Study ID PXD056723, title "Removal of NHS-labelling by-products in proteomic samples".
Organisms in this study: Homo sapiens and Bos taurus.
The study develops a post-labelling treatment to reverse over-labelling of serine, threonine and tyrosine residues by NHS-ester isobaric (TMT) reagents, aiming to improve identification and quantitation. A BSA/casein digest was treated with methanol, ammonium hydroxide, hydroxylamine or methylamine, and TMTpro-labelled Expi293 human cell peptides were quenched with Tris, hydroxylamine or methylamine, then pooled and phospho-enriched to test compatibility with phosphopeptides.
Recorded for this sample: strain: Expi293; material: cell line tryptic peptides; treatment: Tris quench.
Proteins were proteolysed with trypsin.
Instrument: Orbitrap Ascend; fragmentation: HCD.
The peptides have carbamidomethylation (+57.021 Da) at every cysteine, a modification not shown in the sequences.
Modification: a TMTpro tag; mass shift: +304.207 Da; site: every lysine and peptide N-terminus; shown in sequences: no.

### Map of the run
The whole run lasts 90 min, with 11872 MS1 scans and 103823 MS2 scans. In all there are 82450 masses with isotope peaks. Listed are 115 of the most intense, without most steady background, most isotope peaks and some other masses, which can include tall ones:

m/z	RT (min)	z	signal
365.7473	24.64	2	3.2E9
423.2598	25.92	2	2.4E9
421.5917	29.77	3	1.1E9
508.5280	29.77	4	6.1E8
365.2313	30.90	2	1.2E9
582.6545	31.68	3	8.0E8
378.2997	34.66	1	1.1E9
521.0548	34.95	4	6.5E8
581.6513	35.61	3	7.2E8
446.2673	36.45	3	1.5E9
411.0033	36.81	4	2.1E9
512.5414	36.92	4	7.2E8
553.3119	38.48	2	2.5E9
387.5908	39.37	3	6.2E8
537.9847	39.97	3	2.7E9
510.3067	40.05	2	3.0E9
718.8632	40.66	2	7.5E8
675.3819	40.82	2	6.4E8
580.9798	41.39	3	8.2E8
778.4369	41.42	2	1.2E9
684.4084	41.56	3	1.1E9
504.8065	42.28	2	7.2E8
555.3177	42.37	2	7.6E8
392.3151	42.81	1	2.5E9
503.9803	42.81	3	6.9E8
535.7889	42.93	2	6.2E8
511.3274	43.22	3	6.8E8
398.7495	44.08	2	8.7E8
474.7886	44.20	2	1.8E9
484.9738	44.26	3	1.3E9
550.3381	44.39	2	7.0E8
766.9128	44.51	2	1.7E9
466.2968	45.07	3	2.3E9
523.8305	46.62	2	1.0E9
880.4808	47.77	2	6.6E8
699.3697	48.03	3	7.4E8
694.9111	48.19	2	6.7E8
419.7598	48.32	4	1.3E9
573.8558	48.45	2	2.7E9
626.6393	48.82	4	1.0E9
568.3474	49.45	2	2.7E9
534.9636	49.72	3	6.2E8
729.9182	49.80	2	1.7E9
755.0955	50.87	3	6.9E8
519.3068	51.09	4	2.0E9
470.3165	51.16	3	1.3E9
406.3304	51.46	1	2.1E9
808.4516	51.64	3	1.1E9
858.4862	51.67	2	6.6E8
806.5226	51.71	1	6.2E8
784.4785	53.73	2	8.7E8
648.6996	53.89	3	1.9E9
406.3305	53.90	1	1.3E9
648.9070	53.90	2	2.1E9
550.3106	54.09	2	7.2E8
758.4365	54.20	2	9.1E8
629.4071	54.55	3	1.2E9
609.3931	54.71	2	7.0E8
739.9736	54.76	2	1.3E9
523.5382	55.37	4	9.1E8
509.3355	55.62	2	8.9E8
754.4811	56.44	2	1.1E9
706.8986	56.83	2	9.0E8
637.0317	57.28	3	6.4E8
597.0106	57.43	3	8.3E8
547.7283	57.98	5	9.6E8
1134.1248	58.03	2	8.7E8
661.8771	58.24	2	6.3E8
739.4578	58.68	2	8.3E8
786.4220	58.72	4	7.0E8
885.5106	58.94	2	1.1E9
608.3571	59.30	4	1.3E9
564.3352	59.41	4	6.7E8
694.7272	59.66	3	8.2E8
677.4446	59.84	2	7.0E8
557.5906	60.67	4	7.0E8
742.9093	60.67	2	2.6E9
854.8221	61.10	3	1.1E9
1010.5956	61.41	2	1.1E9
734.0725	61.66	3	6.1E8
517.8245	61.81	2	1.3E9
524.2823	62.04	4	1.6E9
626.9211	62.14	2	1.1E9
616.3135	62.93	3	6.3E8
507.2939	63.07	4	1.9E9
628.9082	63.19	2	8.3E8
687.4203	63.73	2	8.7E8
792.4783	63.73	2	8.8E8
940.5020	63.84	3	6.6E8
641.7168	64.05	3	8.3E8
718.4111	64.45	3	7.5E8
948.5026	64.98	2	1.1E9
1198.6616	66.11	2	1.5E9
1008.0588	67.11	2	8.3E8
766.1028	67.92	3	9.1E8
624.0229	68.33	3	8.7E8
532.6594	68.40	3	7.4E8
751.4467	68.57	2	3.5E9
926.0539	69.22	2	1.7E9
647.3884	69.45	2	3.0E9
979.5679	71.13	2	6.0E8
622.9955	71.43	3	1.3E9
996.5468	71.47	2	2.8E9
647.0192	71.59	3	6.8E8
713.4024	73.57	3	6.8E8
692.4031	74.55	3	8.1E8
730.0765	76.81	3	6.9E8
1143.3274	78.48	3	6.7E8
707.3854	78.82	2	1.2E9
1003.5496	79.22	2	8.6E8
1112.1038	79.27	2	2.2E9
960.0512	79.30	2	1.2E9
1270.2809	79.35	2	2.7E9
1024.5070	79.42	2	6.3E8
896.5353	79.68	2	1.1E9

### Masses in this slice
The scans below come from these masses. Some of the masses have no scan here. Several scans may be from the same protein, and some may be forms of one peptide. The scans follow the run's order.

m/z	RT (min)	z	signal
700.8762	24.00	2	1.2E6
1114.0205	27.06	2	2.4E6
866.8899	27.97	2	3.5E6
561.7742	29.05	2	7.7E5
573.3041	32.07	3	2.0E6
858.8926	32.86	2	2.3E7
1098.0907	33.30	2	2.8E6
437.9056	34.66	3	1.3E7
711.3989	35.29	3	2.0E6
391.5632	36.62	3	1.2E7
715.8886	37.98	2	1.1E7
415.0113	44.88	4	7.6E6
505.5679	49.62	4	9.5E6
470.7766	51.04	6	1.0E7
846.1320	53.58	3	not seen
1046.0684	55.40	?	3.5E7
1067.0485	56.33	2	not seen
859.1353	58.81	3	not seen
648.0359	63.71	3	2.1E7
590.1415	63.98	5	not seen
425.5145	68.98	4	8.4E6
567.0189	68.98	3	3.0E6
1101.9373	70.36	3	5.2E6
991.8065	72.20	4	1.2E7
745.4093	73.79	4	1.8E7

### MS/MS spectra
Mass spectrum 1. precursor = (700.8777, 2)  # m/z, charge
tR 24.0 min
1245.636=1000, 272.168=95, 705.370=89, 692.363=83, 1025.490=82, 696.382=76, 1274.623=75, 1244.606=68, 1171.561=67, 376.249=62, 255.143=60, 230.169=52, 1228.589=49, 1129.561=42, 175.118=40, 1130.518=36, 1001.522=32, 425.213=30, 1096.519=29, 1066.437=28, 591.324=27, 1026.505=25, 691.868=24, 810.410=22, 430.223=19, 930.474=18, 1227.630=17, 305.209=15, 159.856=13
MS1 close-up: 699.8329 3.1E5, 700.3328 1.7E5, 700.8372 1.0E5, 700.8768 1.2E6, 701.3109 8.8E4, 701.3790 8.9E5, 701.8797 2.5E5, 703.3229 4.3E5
Annotated peaks: y1 +R = 175.118, y2 +P = 272.168, y7 = 696.382, y8 +N = 810.410, y10 +SQ = 1025.490, b1 +A = 376.249, b4 +SQN = 705.370, b7 +PGA = 930.474, b8 +A = 1001.522, b9 +Q = 1129.561, y2-NH3 = 255.143, precursor-H2O 2+ = 691.868, precursor-NH3 2+ = 692.363, int. PGAAQ = 425.213, tag ion = 305.209
Sequence: ASQNPGAAQPR (fairly high)
Protein: Melanoma-associated antigen D1 (MAGED1, Q9Y5V3)

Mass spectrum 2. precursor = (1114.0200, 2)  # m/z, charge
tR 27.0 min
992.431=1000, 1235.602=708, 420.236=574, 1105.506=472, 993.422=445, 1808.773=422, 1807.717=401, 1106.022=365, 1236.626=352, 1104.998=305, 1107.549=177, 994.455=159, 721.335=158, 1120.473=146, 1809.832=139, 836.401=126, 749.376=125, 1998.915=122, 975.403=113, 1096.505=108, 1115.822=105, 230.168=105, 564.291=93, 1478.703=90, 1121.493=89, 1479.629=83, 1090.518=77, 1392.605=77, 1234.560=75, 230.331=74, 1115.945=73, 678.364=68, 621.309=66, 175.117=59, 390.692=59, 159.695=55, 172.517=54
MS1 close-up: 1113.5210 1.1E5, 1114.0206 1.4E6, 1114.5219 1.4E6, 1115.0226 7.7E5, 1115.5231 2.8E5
Annotated peaks: y1 +R = 175.117, y8 = 721.335, y11 +PSS = 992.431, y12 +Q = 1120.473, y16 = 1478.703, b1 +D = 420.236, b3 +GS = 564.291, b4 +G = 621.309, b6 +GA = 749.376, b7 +S = 836.401, b9 +GT = 994.455, b10 +L = 1107.549, b11 +Q = 1235.602, y11-NH3 = 975.403, precursor-H2O 2+ = 1104.998, precursor-NH3 2+ = 1105.506
Sequence: DGSGGASGTLQPSSGGGSSNSR (fairly high)
Protein: Cyclin-dependent kinase 12 (CDK12, Q9NYV4)

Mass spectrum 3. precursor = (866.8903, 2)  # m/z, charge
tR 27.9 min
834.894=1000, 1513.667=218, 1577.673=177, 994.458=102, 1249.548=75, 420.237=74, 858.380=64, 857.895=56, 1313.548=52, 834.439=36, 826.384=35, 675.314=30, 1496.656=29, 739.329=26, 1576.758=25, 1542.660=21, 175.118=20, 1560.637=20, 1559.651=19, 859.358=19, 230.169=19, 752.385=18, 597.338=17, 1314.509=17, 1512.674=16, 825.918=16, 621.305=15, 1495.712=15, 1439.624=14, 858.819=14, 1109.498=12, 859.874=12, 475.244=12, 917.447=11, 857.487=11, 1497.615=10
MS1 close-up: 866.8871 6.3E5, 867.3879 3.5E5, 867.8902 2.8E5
Annotated peaks: y1 +R = 175.118, y10 = 994.458, y11 +D = 1109.498, y13 +GM(ox) = 1313.548, b1 +D = 420.237, b4 +GM(ox)D = 739.329, y6-NH3 = 621.305, y13-CH4SO = 1249.548, precursor-CH4SO 2+ = 834.894, precursor-H2O 2+ = 857.895, precursor-NH3 2+ = 858.380
Sequence: DGM(ox)DNQGGYGSVGR (fairly high)
Protein: Heterogeneous nuclear ribonucleoprotein H3 (HNRNPH3, P31942)

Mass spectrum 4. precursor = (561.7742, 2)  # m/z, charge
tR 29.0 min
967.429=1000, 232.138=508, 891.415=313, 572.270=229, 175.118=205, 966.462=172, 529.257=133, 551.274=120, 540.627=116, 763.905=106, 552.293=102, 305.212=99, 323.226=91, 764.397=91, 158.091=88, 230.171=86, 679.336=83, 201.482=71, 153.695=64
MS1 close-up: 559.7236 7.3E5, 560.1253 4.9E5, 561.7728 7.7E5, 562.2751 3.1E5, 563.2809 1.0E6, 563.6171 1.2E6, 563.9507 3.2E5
Annotated peaks: y1 +R = 175.118, y2 +G = 232.138, y6 = 572.270, b2 +MD = 551.274, b4 +GA = 679.336, b6 +PD = 891.415, y1-NH3 = 158.091, tag ion = 305.212
Sequence: MDGAPDGR (high)
Protein: SWI/SNF-related matrix-associated actin-dependent regulator of chromatin subfamily A member 5 (SMARCA5, O60264)

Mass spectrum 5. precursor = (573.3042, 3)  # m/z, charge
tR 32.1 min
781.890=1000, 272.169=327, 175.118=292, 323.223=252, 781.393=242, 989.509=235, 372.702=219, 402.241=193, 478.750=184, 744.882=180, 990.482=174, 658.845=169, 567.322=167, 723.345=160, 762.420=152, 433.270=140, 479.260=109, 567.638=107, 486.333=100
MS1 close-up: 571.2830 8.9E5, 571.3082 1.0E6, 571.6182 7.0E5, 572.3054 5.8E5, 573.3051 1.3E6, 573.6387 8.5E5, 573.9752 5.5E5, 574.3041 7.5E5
Annotated peaks: y1 +R = 175.118, y3 +NI = 402.241, y6 2+ +RAD = 372.702, y8 2+ +PD = 478.750, b1 +Q = 433.270, b4 +SIE = 762.420, b9 2+ = 658.845, precursor-NH3 3+ = 567.638
Sequence: QSIEPDRADNIR (fairly high)
Protein: Microtubule-associated protein 9 (MAP9, Q49MG5)

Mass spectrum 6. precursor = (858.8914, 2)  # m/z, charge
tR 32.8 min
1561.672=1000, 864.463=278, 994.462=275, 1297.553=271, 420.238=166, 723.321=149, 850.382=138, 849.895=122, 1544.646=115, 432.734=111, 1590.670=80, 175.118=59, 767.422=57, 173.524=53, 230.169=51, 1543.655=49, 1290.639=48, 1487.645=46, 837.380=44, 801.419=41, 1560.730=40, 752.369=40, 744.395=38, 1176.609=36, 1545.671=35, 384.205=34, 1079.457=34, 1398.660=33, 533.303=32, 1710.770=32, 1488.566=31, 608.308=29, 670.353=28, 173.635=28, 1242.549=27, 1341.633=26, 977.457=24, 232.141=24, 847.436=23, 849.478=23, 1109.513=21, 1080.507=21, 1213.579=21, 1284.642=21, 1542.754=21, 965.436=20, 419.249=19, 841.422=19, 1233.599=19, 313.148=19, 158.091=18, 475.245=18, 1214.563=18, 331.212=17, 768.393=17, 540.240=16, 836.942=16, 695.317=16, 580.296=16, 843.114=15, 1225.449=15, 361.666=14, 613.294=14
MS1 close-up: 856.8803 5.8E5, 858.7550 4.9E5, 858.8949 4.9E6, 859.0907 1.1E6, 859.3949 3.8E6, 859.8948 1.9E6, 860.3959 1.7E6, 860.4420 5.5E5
Against scan 3, this peptide measures about 16.00 Da lighter. The peaks in common include that scan's b1, y1, y10 and y11. Moved by the same mass: that scan's b4 to 723.321, y13 to 1297.553.
Annotated peaks: y1 +R = 175.118, y2 +G = 232.141, y3 +V = 331.212, y8 = 752.369, y10 +NQ = 994.462, y11 +D = 1109.513, y13 +GM = 1297.553, b1 +D = 420.238, b3 +GM = 608.308, b4 +D = 723.321, b5 +N = 837.380, b6 +Q = 965.436, b8 +GG = 1079.457, b9 +Y = 1242.549, y1-NH3 = 158.091, y10-NH3 = 977.457, precursor-H2O 2+ = 849.895, precursor-NH3 2+ = 850.382
Sequence: DGMDNQGGYGSVGR (high)
Protein: Heterogeneous nuclear ribonucleoprotein H3 (HNRNPH3, P31942)

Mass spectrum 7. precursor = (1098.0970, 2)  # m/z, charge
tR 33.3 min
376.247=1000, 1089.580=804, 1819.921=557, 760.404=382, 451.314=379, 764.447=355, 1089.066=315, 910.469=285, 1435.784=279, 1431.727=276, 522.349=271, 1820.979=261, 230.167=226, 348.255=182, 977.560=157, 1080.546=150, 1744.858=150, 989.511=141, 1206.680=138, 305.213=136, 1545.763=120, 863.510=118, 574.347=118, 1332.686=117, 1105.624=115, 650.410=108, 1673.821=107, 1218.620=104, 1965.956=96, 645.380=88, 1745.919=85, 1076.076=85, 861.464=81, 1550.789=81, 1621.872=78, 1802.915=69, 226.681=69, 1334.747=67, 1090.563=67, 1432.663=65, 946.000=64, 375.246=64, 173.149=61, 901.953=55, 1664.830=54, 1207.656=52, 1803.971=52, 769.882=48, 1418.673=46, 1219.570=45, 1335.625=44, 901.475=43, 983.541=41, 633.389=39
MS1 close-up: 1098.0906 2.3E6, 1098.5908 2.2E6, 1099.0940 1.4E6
Annotated peaks: y1 +K = 451.314, y2 +A = 522.349, y3 +Q = 650.410, y4 +N = 764.447, y5 +V = 863.510, y6 +N = 977.560, y7 +Q = 1105.624, y8 +T = 1206.680, y9 +Q = 1334.747, y10 +T = 1435.784, y11 +D = 1550.789, y14 +PTA = 1819.921, y14 2+ = 910.469, b1 +A = 376.247, b3 +PT = 574.347, b4 +A = 645.380, b5 +D = 760.404, b6 +T = 861.464, b7 +Q = 989.511, b8 +T = 1090.563, b9 +Q = 1218.620, b10 +N = 1332.686, b11 +V = 1431.727, b12 +N = 1545.763, b13 +Q = 1673.821, b14 +A = 1744.858, y3-NH3 = 633.389, y14-NH3 = 1802.915, y14-H2O 2+ = 901.475, y14-NH3 2+ = 901.953, a1 = 348.255, precursor-H2O 2+ = 1089.066, precursor-NH3 2+ = 1089.580, tag ion = 305.213
Sequence: APTADTQTQNVNQAK (high)
Protein: Melanoma-associated antigen D1 (MAGED1, Q9Y5V3)

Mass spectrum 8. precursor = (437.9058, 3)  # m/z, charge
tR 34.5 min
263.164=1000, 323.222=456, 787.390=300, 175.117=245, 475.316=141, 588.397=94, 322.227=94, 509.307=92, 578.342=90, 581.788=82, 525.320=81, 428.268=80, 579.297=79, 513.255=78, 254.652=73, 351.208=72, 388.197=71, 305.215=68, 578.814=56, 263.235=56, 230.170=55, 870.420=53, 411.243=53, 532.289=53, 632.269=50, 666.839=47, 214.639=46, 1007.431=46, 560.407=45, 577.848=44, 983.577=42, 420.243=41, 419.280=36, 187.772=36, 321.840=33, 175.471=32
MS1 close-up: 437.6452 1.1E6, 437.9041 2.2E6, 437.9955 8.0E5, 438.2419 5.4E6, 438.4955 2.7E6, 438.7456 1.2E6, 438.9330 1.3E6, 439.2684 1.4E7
Annotated peaks: y1 +R = 175.117, y3 +PR = 428.268, y3 2+ = 214.639, y4 +P = 525.320, y4 2+ = 263.164, b2 +GF = 509.307, b4 +YD = 787.390, y3-NH3 = 411.243, y4-NH3 2+ = 254.652
Sequence: GFYDPPRR (high)
Protein: Heterogeneous nuclear ribonucleoprotein H3 (HNRNPH3, P31942)

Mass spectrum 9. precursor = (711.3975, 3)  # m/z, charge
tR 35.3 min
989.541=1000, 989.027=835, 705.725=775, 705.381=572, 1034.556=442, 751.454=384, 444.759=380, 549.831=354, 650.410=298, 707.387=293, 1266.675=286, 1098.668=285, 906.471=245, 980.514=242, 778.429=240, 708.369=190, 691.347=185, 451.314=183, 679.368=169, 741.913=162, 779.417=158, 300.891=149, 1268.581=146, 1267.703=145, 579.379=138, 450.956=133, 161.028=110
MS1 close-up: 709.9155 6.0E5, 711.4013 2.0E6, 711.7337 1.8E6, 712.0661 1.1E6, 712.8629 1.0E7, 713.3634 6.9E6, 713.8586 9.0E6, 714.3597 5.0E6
Annotated peaks: y1 +K = 451.314, y2 +Q = 579.379, y3 +A = 650.410, y4 +T = 751.454, y5 2+ +H = 444.759, y7 +PL = 1098.668, y7 2+ = 549.831, b4 = 707.387, b5 +A = 778.429, b6 +Q = 906.471, b7 +Q = 1034.556, precursor-NH3 3+ = 705.725
Sequence: ESSVAQQPLHTAQK (high)
Protein: Glutamyl-tRNA(Gln) amidotransferase subunit B, mitochondrial (GATB, O75879)

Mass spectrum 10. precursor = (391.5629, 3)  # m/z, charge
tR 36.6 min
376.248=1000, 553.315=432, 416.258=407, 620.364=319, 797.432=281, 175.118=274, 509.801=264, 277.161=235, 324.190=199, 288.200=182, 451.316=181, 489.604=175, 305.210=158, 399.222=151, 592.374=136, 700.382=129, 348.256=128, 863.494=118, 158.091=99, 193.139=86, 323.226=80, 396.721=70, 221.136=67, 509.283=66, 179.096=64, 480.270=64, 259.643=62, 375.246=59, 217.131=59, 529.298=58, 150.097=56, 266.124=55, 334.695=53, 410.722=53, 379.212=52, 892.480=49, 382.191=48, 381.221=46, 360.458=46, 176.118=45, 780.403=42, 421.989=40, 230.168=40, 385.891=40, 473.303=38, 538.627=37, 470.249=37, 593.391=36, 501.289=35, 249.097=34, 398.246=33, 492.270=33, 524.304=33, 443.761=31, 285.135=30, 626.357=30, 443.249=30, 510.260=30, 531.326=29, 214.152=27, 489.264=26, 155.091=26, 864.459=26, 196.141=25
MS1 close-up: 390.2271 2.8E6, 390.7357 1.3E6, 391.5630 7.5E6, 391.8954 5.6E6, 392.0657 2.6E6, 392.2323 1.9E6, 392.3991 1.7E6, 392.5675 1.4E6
Annotated peaks: y1 +R = 175.118, y2 +L = 288.200, y3 +Q = 416.258, y4 +H = 553.315, y4 2+ = 277.161, y5 +F = 700.382, y6 +P = 797.432, y6 2+ = 399.222, b1 +A = 376.248, b2 +P = 473.303, b3 +F = 620.364, b4 2+ +H = 379.212, b5 2+ +Q = 443.249, y1-NH3 = 158.091, y3-H2O = 398.246, y6-NH3 = 780.403, a1 = 348.256, a3 = 592.374, precursor-NH3 3+ = 385.891, int. HQ = 266.124, tag ion = 305.210
Sequence: APFHQLR (high)
Protein: SWI/SNF-related matrix-associated actin-dependent regulator of chromatin subfamily A member 5 (SMARCA5, O60264) (or a close relative)

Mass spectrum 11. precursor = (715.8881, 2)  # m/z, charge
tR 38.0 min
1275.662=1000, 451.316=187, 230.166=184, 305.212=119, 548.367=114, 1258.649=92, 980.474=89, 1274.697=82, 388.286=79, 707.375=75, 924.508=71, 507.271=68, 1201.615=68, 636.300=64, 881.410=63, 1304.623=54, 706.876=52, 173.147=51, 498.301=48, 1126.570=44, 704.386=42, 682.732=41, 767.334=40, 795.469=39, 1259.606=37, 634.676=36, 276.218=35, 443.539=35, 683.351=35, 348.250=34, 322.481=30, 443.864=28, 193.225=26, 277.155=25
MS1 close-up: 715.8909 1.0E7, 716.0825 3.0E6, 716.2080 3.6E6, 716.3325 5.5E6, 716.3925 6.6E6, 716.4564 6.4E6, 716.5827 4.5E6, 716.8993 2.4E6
Annotated peaks: y1 +K = 451.316, y4 +MNV = 795.469, y5 +E = 924.508, b2 +SD = 507.271, b5 +EMN = 881.410, b6 +V = 980.474, precursor-H2O 2+ = 706.876, precursor-NH3 2+ = 707.375, tag ion = 305.212
Sequence: SDEMNVK (low)
Protein: Myosin light polypeptide 6 (MYL6, P60660), if the peptide is right

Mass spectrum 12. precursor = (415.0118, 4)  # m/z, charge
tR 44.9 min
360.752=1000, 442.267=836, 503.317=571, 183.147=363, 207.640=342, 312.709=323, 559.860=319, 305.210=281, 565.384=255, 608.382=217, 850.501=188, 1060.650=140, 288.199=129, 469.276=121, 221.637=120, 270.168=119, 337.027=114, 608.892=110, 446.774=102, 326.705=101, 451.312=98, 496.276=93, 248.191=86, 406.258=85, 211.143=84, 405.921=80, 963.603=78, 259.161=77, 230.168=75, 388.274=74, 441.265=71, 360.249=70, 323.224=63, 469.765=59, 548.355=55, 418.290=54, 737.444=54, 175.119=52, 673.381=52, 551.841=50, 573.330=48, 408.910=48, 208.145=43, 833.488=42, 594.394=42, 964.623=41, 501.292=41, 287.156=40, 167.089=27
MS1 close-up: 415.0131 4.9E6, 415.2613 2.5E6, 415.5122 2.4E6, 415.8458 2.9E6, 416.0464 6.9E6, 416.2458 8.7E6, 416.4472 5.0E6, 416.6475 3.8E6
Annotated peaks: y1 +K = 451.312, y3 2+ +LR = 360.752, y5 2+ +GD = 446.774, y6 2+ +L = 503.317, y7 2+ +L = 559.860, y8 2+ +P = 608.382, y8 3+ = 405.921, b1 +H = 442.267, b1 2+ = 221.637, b2 2+ +P = 270.168, b3 2+ +L = 326.705, b6 2+ +LGD = 469.276, int. PL-CO = 183.147, int. PL = 211.143, tag ion = 305.210, y8 3+ isotope = 406.258
Sequence: HPLLGDLRK (high)
Protein: Melanoma-associated antigen D1 (MAGED1, Q9Y5V3)

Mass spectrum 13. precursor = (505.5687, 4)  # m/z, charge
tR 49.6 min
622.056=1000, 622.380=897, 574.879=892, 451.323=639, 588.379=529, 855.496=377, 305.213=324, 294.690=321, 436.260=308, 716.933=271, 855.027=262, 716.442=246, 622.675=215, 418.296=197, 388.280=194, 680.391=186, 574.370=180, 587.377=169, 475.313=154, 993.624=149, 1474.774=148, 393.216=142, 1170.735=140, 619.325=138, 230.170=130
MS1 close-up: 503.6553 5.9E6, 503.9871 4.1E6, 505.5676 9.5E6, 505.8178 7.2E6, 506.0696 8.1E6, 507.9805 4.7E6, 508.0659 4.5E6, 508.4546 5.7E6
Annotated peaks: y1 +K = 451.323, y2 +H = 588.379, y2 2+ = 294.690, y4 2+ +PW = 436.260, b1 +I = 418.296, b6 2+ = 574.879, b8 2+ +PW = 716.442, int. GKP = 587.377, tag ion = 305.213
Sequence: IIGAGKPWHK (fairly high)
Protein: Cysteine and glycine-rich protein 2 (CSRP2, Q16527)

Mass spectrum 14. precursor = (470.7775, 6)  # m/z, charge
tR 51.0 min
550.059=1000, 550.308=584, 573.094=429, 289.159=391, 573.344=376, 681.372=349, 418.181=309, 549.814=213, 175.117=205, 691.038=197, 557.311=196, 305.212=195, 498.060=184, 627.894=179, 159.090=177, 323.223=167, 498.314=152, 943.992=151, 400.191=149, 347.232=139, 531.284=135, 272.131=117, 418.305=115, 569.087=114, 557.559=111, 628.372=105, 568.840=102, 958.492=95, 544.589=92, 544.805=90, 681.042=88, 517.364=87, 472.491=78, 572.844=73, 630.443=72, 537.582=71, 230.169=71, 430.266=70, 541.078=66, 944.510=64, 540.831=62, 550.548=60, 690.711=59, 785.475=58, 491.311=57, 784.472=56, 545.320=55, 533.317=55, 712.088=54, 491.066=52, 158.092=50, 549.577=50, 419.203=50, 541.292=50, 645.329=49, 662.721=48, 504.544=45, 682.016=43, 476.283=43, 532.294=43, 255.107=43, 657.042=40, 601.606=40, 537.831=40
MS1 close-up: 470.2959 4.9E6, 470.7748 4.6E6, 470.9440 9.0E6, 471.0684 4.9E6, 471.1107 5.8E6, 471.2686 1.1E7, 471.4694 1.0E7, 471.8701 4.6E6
Annotated peaks: nothing assigned
Sequence: none found

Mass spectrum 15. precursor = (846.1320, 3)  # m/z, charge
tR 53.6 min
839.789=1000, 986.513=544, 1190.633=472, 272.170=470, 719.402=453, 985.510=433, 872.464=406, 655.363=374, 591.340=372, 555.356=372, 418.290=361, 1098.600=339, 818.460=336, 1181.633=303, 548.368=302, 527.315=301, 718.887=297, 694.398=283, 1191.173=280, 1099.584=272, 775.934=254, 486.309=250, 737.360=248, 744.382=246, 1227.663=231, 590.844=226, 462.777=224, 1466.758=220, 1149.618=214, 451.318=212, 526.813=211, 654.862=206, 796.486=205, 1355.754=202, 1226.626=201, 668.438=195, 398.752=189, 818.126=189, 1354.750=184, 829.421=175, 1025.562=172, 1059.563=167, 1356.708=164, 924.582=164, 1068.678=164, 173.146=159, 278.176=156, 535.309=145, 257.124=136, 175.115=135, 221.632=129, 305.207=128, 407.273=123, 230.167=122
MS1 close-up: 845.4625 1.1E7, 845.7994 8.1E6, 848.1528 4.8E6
Annotated peaks: nothing assigned
Sequence: unidentified

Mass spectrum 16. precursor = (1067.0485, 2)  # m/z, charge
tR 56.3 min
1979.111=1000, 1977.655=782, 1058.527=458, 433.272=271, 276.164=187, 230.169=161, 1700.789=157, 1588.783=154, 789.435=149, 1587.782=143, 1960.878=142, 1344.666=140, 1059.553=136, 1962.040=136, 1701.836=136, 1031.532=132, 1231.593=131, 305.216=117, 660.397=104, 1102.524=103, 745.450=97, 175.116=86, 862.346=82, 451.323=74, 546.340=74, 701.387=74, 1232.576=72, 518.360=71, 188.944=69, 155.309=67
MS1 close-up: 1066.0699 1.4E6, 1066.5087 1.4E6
Annotated peaks: y1 +R = 175.116, y2 +T = 276.164, y10 = 1102.524, y11 +E = 1231.593, y12 +L = 1344.666, y14 +NE = 1587.782, b1 +Q = 433.272, b3 +IN = 660.397, b4 +E = 789.435, a2 = 518.360, precursor-NH3 2+ = 1058.527, y14 isotope = 1588.783
Sequence: QINELENGGEILNETR (fairly high)
Protein: Glutamyl-tRNA(Gln) amidotransferase subunit B, mitochondrial (GATB, O75879)

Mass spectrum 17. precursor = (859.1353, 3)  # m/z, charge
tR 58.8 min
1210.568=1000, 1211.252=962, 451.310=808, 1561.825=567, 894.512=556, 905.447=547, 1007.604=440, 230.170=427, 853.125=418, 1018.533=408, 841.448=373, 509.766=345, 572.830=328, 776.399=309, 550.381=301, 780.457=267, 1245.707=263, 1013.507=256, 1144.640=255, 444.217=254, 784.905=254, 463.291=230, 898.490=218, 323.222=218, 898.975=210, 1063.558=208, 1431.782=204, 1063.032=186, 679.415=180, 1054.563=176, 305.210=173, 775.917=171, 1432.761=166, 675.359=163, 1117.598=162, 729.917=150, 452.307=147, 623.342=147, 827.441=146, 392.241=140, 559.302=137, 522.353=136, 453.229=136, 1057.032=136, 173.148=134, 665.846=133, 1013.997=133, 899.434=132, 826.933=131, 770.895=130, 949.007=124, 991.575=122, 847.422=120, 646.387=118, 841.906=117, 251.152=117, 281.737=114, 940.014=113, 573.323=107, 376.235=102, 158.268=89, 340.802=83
Annotated peaks: y1 +K = 451.310, y2 +V = 550.381, y3 +E = 679.415, y4 +T = 780.457, y5 +N = 894.512, y6 +L = 1007.604, y7 +H = 1144.640, y7 2+ = 572.830, y8 +T = 1245.707, y10 2+ +NV = 729.917, b1 +S = 392.241, b2 +A = 463.291, b4 +PD = 675.359, b5 +T = 776.399, b6 +E = 905.447, b7 +L = 1018.533, b8 +V = 1117.598, b11 +NVT = 1431.782, b12 2+ +H = 784.905, b13 2+ +L = 841.448, b14 2+ +N = 898.490, b15 2+ +T = 949.007, b16 2+ +E = 1013.507, b17 2+ +V = 1063.032, b12-H2O 2+ = 775.917, b15-H2O 2+ = 940.014, b17-NH3 2+ = 1054.563, precursor-H2O 3+ = 853.125, tag ion = 305.210
Sequence: SAPDTELVNVTHLNTEVK (high)
Protein: Cyclin-dependent kinase 12 (CDK12, Q9NYV4)

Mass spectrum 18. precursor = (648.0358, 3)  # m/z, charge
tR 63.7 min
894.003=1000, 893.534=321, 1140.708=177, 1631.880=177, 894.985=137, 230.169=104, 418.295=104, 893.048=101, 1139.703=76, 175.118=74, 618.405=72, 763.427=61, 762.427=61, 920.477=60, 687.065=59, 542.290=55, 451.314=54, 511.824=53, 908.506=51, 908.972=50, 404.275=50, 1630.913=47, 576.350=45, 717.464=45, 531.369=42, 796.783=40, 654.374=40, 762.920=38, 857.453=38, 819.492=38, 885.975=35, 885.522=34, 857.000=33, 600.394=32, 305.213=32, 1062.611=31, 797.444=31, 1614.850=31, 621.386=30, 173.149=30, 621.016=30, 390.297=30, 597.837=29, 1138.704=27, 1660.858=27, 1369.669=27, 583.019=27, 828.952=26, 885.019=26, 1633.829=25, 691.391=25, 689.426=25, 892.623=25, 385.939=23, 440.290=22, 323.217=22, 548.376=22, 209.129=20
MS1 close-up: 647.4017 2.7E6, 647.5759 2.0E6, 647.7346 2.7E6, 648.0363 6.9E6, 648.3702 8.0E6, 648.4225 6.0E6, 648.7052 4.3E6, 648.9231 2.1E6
Annotated peaks: y1 +R = 175.118, y7 = 920.477, y10 2+ +GKD = 762.920, b1 +I = 418.295, b4 2+ +GKD = 511.824, b5 2+ +E = 576.350, b8 2+ +MLQ = 762.427, a1 = 390.297, tag ion = 305.213, y10 2+ isotope = 763.427
Sequence: IGKDEMLQMIR (low)
Protein: SWI/SNF-related matrix-associated actin-dependent regulator of chromatin subfamily A member 5 (SMARCA5, O60264), if the peptide is right

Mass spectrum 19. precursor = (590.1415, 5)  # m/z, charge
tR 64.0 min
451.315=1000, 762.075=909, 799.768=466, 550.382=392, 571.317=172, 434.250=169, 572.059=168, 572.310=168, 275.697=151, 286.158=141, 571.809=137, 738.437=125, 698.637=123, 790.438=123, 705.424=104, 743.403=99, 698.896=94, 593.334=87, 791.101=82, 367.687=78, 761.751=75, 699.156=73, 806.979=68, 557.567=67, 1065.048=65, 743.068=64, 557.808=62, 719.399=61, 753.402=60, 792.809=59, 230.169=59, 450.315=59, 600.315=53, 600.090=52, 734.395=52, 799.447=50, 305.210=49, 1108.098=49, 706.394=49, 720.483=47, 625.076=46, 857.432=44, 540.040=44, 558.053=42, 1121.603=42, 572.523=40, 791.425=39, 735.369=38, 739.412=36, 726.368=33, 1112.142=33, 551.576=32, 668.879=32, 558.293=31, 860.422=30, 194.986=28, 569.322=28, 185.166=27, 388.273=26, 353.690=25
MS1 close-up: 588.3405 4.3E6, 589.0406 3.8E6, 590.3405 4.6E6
Annotated peaks: y1 +K = 451.315, y2 +V = 550.382, y2 2+ = 275.697, y4 +GL = 720.483, y13 3+ = 705.424, y14 3+ +V = 738.437, y15 3+ +Y = 792.809, b1 +E = 434.250, b2 +H = 571.317, b2 2+ = 286.158, b3 2+ +Y = 367.687, b12 3+ = 719.399, b13 3+ +A = 743.068, b14 3+ +G = 762.075, b15 3+ +L = 799.768, a3 = 706.394, tag ion = 305.210, b13 3+ isotope = 743.403
Sequence: EHYVDLKDRPFFAGLVK (high)
Protein: Isoform 3 of Nucleoside diphosphate kinase B (NME2, P22392-2) (or a close relative)

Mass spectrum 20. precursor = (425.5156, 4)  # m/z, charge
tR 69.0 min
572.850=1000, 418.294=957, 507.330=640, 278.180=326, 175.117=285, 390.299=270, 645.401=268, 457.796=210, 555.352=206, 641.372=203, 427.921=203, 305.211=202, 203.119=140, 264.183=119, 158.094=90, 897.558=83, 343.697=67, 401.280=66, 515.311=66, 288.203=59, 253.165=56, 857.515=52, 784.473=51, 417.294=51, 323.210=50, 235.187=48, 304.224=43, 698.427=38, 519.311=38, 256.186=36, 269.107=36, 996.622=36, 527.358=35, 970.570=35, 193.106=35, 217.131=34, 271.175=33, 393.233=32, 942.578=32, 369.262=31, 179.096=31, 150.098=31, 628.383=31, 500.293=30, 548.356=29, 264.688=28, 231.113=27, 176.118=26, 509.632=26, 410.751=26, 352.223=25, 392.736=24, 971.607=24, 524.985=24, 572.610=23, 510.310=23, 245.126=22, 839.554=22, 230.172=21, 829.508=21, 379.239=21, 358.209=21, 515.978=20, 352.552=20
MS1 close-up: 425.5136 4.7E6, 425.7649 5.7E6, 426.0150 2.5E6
Annotated peaks: y1 +R = 175.117, y2 +L = 288.203, y3 +L = 401.280, y4 +F = 548.356, y5 +P = 645.401, y7 2+ +LR = 457.796, y8 2+ +V = 507.330, y9 2+ +M = 572.850, y10 2+ +H = 641.372, y10 3+ = 427.921, b1 +L = 418.294, b2 +H = 555.352, b2 2+ = 278.180, b3 2+ +M = 343.697, b4 2+ +V = 393.233, b6 3+ +LR = 352.223, y2-NH3 = 271.175, y6-NH3 = 784.473, y7-NH3 = 897.558, y8-NH3 = 996.622, b6-NH3 2+ = 519.311, a1 = 390.299, a2 = 527.358, int. MV-CO = 203.119, int. PF-CO = 217.131, int. MV = 231.113, int. PF = 245.126, int. PFL = 358.209, int. MVLR = 500.293, tag ion = 305.211, y1 isotope = 176.118
Sequence: LHMVLRPFLLR (high)
Protein: SWI/SNF-related matrix-associated actin-dependent regulator of chromatin subfamily A member 5 (SMARCA5, O60264)

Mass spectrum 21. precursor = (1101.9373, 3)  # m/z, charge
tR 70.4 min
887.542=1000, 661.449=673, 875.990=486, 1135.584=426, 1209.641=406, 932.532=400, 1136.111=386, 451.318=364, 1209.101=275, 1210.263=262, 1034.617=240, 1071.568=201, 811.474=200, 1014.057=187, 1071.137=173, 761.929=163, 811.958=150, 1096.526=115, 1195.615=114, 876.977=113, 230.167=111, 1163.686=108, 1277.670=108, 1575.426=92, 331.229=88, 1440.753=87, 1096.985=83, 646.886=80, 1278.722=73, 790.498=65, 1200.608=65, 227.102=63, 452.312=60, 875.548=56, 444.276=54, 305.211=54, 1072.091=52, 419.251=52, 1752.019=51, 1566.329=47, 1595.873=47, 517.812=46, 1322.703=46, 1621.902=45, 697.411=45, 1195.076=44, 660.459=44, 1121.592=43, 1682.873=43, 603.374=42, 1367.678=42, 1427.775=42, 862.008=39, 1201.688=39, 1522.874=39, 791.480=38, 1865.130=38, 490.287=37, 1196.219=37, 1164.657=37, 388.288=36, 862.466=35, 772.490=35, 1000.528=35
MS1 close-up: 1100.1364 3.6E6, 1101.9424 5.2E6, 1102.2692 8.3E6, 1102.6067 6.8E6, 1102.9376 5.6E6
Annotated peaks: y1 +K = 451.318, y3 +PI = 661.449, y3 2+ = 331.229, y4 +E = 790.498, y5 +P = 887.542, y5 2+ = 444.276, y6 +F = 1034.617, y6 2+ = 517.812, y7 +E = 1163.686, y8 +N = 1277.670, y9 +Y = 1440.753, y11 +EL = 1682.873, b1 +N = 419.251, b2 +A = 490.287, b3 +L = 603.374, b6 2+ +KQE = 646.886, b7 2+ +T = 697.411, b8 +E = 1522.874, b8 2+ = 761.929, b9 +V = 1621.902, b9 2+ = 811.474, b10 2+ +E = 875.990, b11 2+ +L = 932.532, b12 2+ +Y = 1014.057, b14 2+ +NE = 1135.584, y4-H2O = 772.490, b15-NH3 2+ = 1200.608, int. PE = 227.102, tag ion = 305.211
Sequence: NALKQETEVELYNEFPEPIK (high)
Protein: Ras-related protein Rab-7a (RAB7A, P51149)

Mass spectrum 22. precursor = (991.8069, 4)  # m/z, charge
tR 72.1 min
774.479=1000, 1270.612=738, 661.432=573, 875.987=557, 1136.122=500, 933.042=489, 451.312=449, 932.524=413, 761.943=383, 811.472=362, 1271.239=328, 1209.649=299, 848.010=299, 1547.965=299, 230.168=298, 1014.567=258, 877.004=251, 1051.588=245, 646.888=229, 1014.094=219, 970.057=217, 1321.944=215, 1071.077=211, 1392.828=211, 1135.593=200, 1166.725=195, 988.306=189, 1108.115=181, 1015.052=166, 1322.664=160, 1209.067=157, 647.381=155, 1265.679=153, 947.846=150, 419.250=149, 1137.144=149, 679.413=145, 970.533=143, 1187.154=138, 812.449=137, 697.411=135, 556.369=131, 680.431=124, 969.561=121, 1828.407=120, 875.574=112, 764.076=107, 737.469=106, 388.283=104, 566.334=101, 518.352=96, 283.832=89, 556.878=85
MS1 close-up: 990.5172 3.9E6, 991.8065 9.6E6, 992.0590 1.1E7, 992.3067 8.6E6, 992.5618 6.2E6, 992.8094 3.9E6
Relative to scan 21, the neutral mass is about 660.41 Da heavier. Recurring here: scan 21's b6 2+, b7 2+, b8 2+, b9 2+, b10 2+, b11 2+, b14 2+ and y1. Moved by the same mass, divided by the ion's charge: scan 21's y3 2+ to 661.432 (y6 2+ here), y5 to 1547.965 (y8 here), y5 2+ to 774.479 (y8 2+ here), y6 2+ to 848.010 (y9 2+ here).
Annotated peaks: y1 +K = 451.312, y2 +D = 566.334, y3 +L = 679.413, y4 2+ +K = 556.369, y6 2+ +PI = 661.432, y8 +PE = 1547.965, y8 2+ = 774.479, y9 2+ +F = 848.010, y11 2+ +NE = 969.561, b1 +N = 419.250, b4 2+ +ALK = 518.352, b6 2+ +QE = 646.888, b7 2+ +T = 697.411, b8 2+ +E = 761.943, b9 2+ +V = 811.472, b10 2+ +E = 875.987, b11 2+ +L = 932.524, b13 2+ +YN = 1071.077, b14 2+ +E = 1135.593, y11 2+ isotope = 970.057
Sequence: NALKQETEVELYNEFPEPIKLDK (high)
Protein: Ras-related protein Rab-7a (RAB7A, P51149)

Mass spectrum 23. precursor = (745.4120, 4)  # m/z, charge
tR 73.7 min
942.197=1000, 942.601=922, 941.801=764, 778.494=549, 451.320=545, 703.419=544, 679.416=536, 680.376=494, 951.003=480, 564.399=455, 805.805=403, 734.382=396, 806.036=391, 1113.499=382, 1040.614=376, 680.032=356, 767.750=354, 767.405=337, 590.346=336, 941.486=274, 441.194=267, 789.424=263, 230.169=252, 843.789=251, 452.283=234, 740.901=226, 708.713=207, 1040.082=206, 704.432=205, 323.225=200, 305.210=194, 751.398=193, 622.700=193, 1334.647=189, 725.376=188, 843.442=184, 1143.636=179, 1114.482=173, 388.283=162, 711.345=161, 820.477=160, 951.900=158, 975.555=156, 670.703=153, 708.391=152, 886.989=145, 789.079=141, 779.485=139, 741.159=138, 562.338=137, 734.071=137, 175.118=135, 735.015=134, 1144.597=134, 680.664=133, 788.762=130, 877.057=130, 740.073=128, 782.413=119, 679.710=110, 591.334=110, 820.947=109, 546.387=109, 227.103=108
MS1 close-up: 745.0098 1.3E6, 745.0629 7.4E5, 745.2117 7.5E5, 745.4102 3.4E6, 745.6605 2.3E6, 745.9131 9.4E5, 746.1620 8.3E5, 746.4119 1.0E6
Annotated peaks: y1 +K = 451.320, y2 +L = 564.399, y3 +D = 679.416, y4 +V = 778.494, y8 2+ = 820.477, b1 +F = 452.283, b4 +MQA = 782.413, b7 +SED = 1113.499, b11 2+ = 951.003, b12 3+ +H = 680.032, b13 3+ +Y = 734.382, b14 3+ +V = 767.405, b16 3+ +DL = 843.442, y2-H2O = 546.387, precursor-H2O 4+ = 740.901, precursor-NH3 4+ = 741.159, tag ion = 305.210
Sequence: FMQASEDLLKEHYVDLK (high)
Protein: Isoform 3 of Nucleoside diphosphate kinase B (NME2, P22392-2) (or a close relative)

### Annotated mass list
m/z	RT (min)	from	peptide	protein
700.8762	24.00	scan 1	ASQNPGAAQPR	MAGED1
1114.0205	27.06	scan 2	DGSGGASGTLQPSSGGGSSNSR	CDK12
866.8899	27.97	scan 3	DGM(ox)DNQGGYGSVGR	HNRNPH3
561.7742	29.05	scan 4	MDGAPDGR	SMARCA5
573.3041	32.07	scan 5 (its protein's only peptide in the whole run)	QSIEPDRADNIR	MAP9 (rests on one peptide)
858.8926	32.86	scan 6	DGMDNQGGYGSVGR	HNRNPH3
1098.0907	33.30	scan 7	APTADTQTQNVNQAK	MAGED1
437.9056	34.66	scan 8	GFYDPPRR	HNRNPH3
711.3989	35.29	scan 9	ESSVAQQPLHTAQK	GATB
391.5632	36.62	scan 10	APFHQLR	SMARCA5 (or a close relative)
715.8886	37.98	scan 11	SDEMNVK (uncertain)	MYL6, if the peptide is right
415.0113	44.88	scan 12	HPLLGDLRK	MAGED1
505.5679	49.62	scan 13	IIGAGKPWHK	CSRP2
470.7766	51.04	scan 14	unknown	-
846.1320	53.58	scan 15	unknown	-
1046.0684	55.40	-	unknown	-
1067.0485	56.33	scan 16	QINELENGGEILNETR	GATB
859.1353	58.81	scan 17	SAPDTELVNVTHLNTEVK	CDK12
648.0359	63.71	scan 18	IGKDEMLQMIR (only a guess)	SMARCA5, if the peptide is right
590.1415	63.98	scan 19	EHYVDLKDRPFFAGLVK	NME2 (or a close relative)
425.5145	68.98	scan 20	LHMVLRPFLLR	SMARCA5
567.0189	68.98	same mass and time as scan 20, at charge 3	LHMVLRPFLLR	SMARCA5
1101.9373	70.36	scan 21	NALKQETEVELYNEFPEPIK	RAB7A
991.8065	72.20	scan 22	NALKQETEVELYNEFPEPIKLDK	RAB7A
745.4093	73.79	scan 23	FMQASEDLLKEHYVDLK	NME2 (or a close relative)

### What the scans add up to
- Scans 1, 7 and 12: 3 peptides of Melanoma-associated antigen D1 (MAGED1, Q9Y5V3). These scans cover residues 190-204, 456-466 and 597-605 of its 778 residues.
- Scans 2 and 17: 2 peptides of Cyclin-dependent kinase 12 (CDK12, Q9NYV4). These scans cover residues 12-33 and 456-473 of its 1490 residues.
- Scans 3, 6 and 8: 2 peptides of Heterogeneous nuclear ribonucleoprotein H3 (HNRNPH3, P31942). These scans cover residues 98-105 and 288-301 of its 346 residues.
- Scans 4, 10 and 20: 3 peptides of SWI/SNF-related matrix-associated actin-dependent regulator of chromatin subfamily A member 5 (SMARCA5, O60264). These scans cover residues 384-394, 930-936 and 1037-1044 of its 1052 residues. 1 of the peptides could also come from a close relative. Scan 18 may belong here too.
- Scans 9 and 16: 2 peptides of Glutamyl-tRNA(Gln) amidotransferase subunit B, mitochondrial (GATB, O75879). These scans cover residues 42-55 and 299-314 of its 557 residues.
- Scans 19 and 23: 2 peptides of Isoform 3 of Nucleoside diphosphate kinase B (NME2, P22392-2). These scans cover residues 40-66 of its 267 residues. Each could also come from a close relative.
- Scans 21 and 22: 2 peptides of Ras-related protein Rab-7a (RAB7A, P51149). These scans cover residues 172-194 of its 207 residues.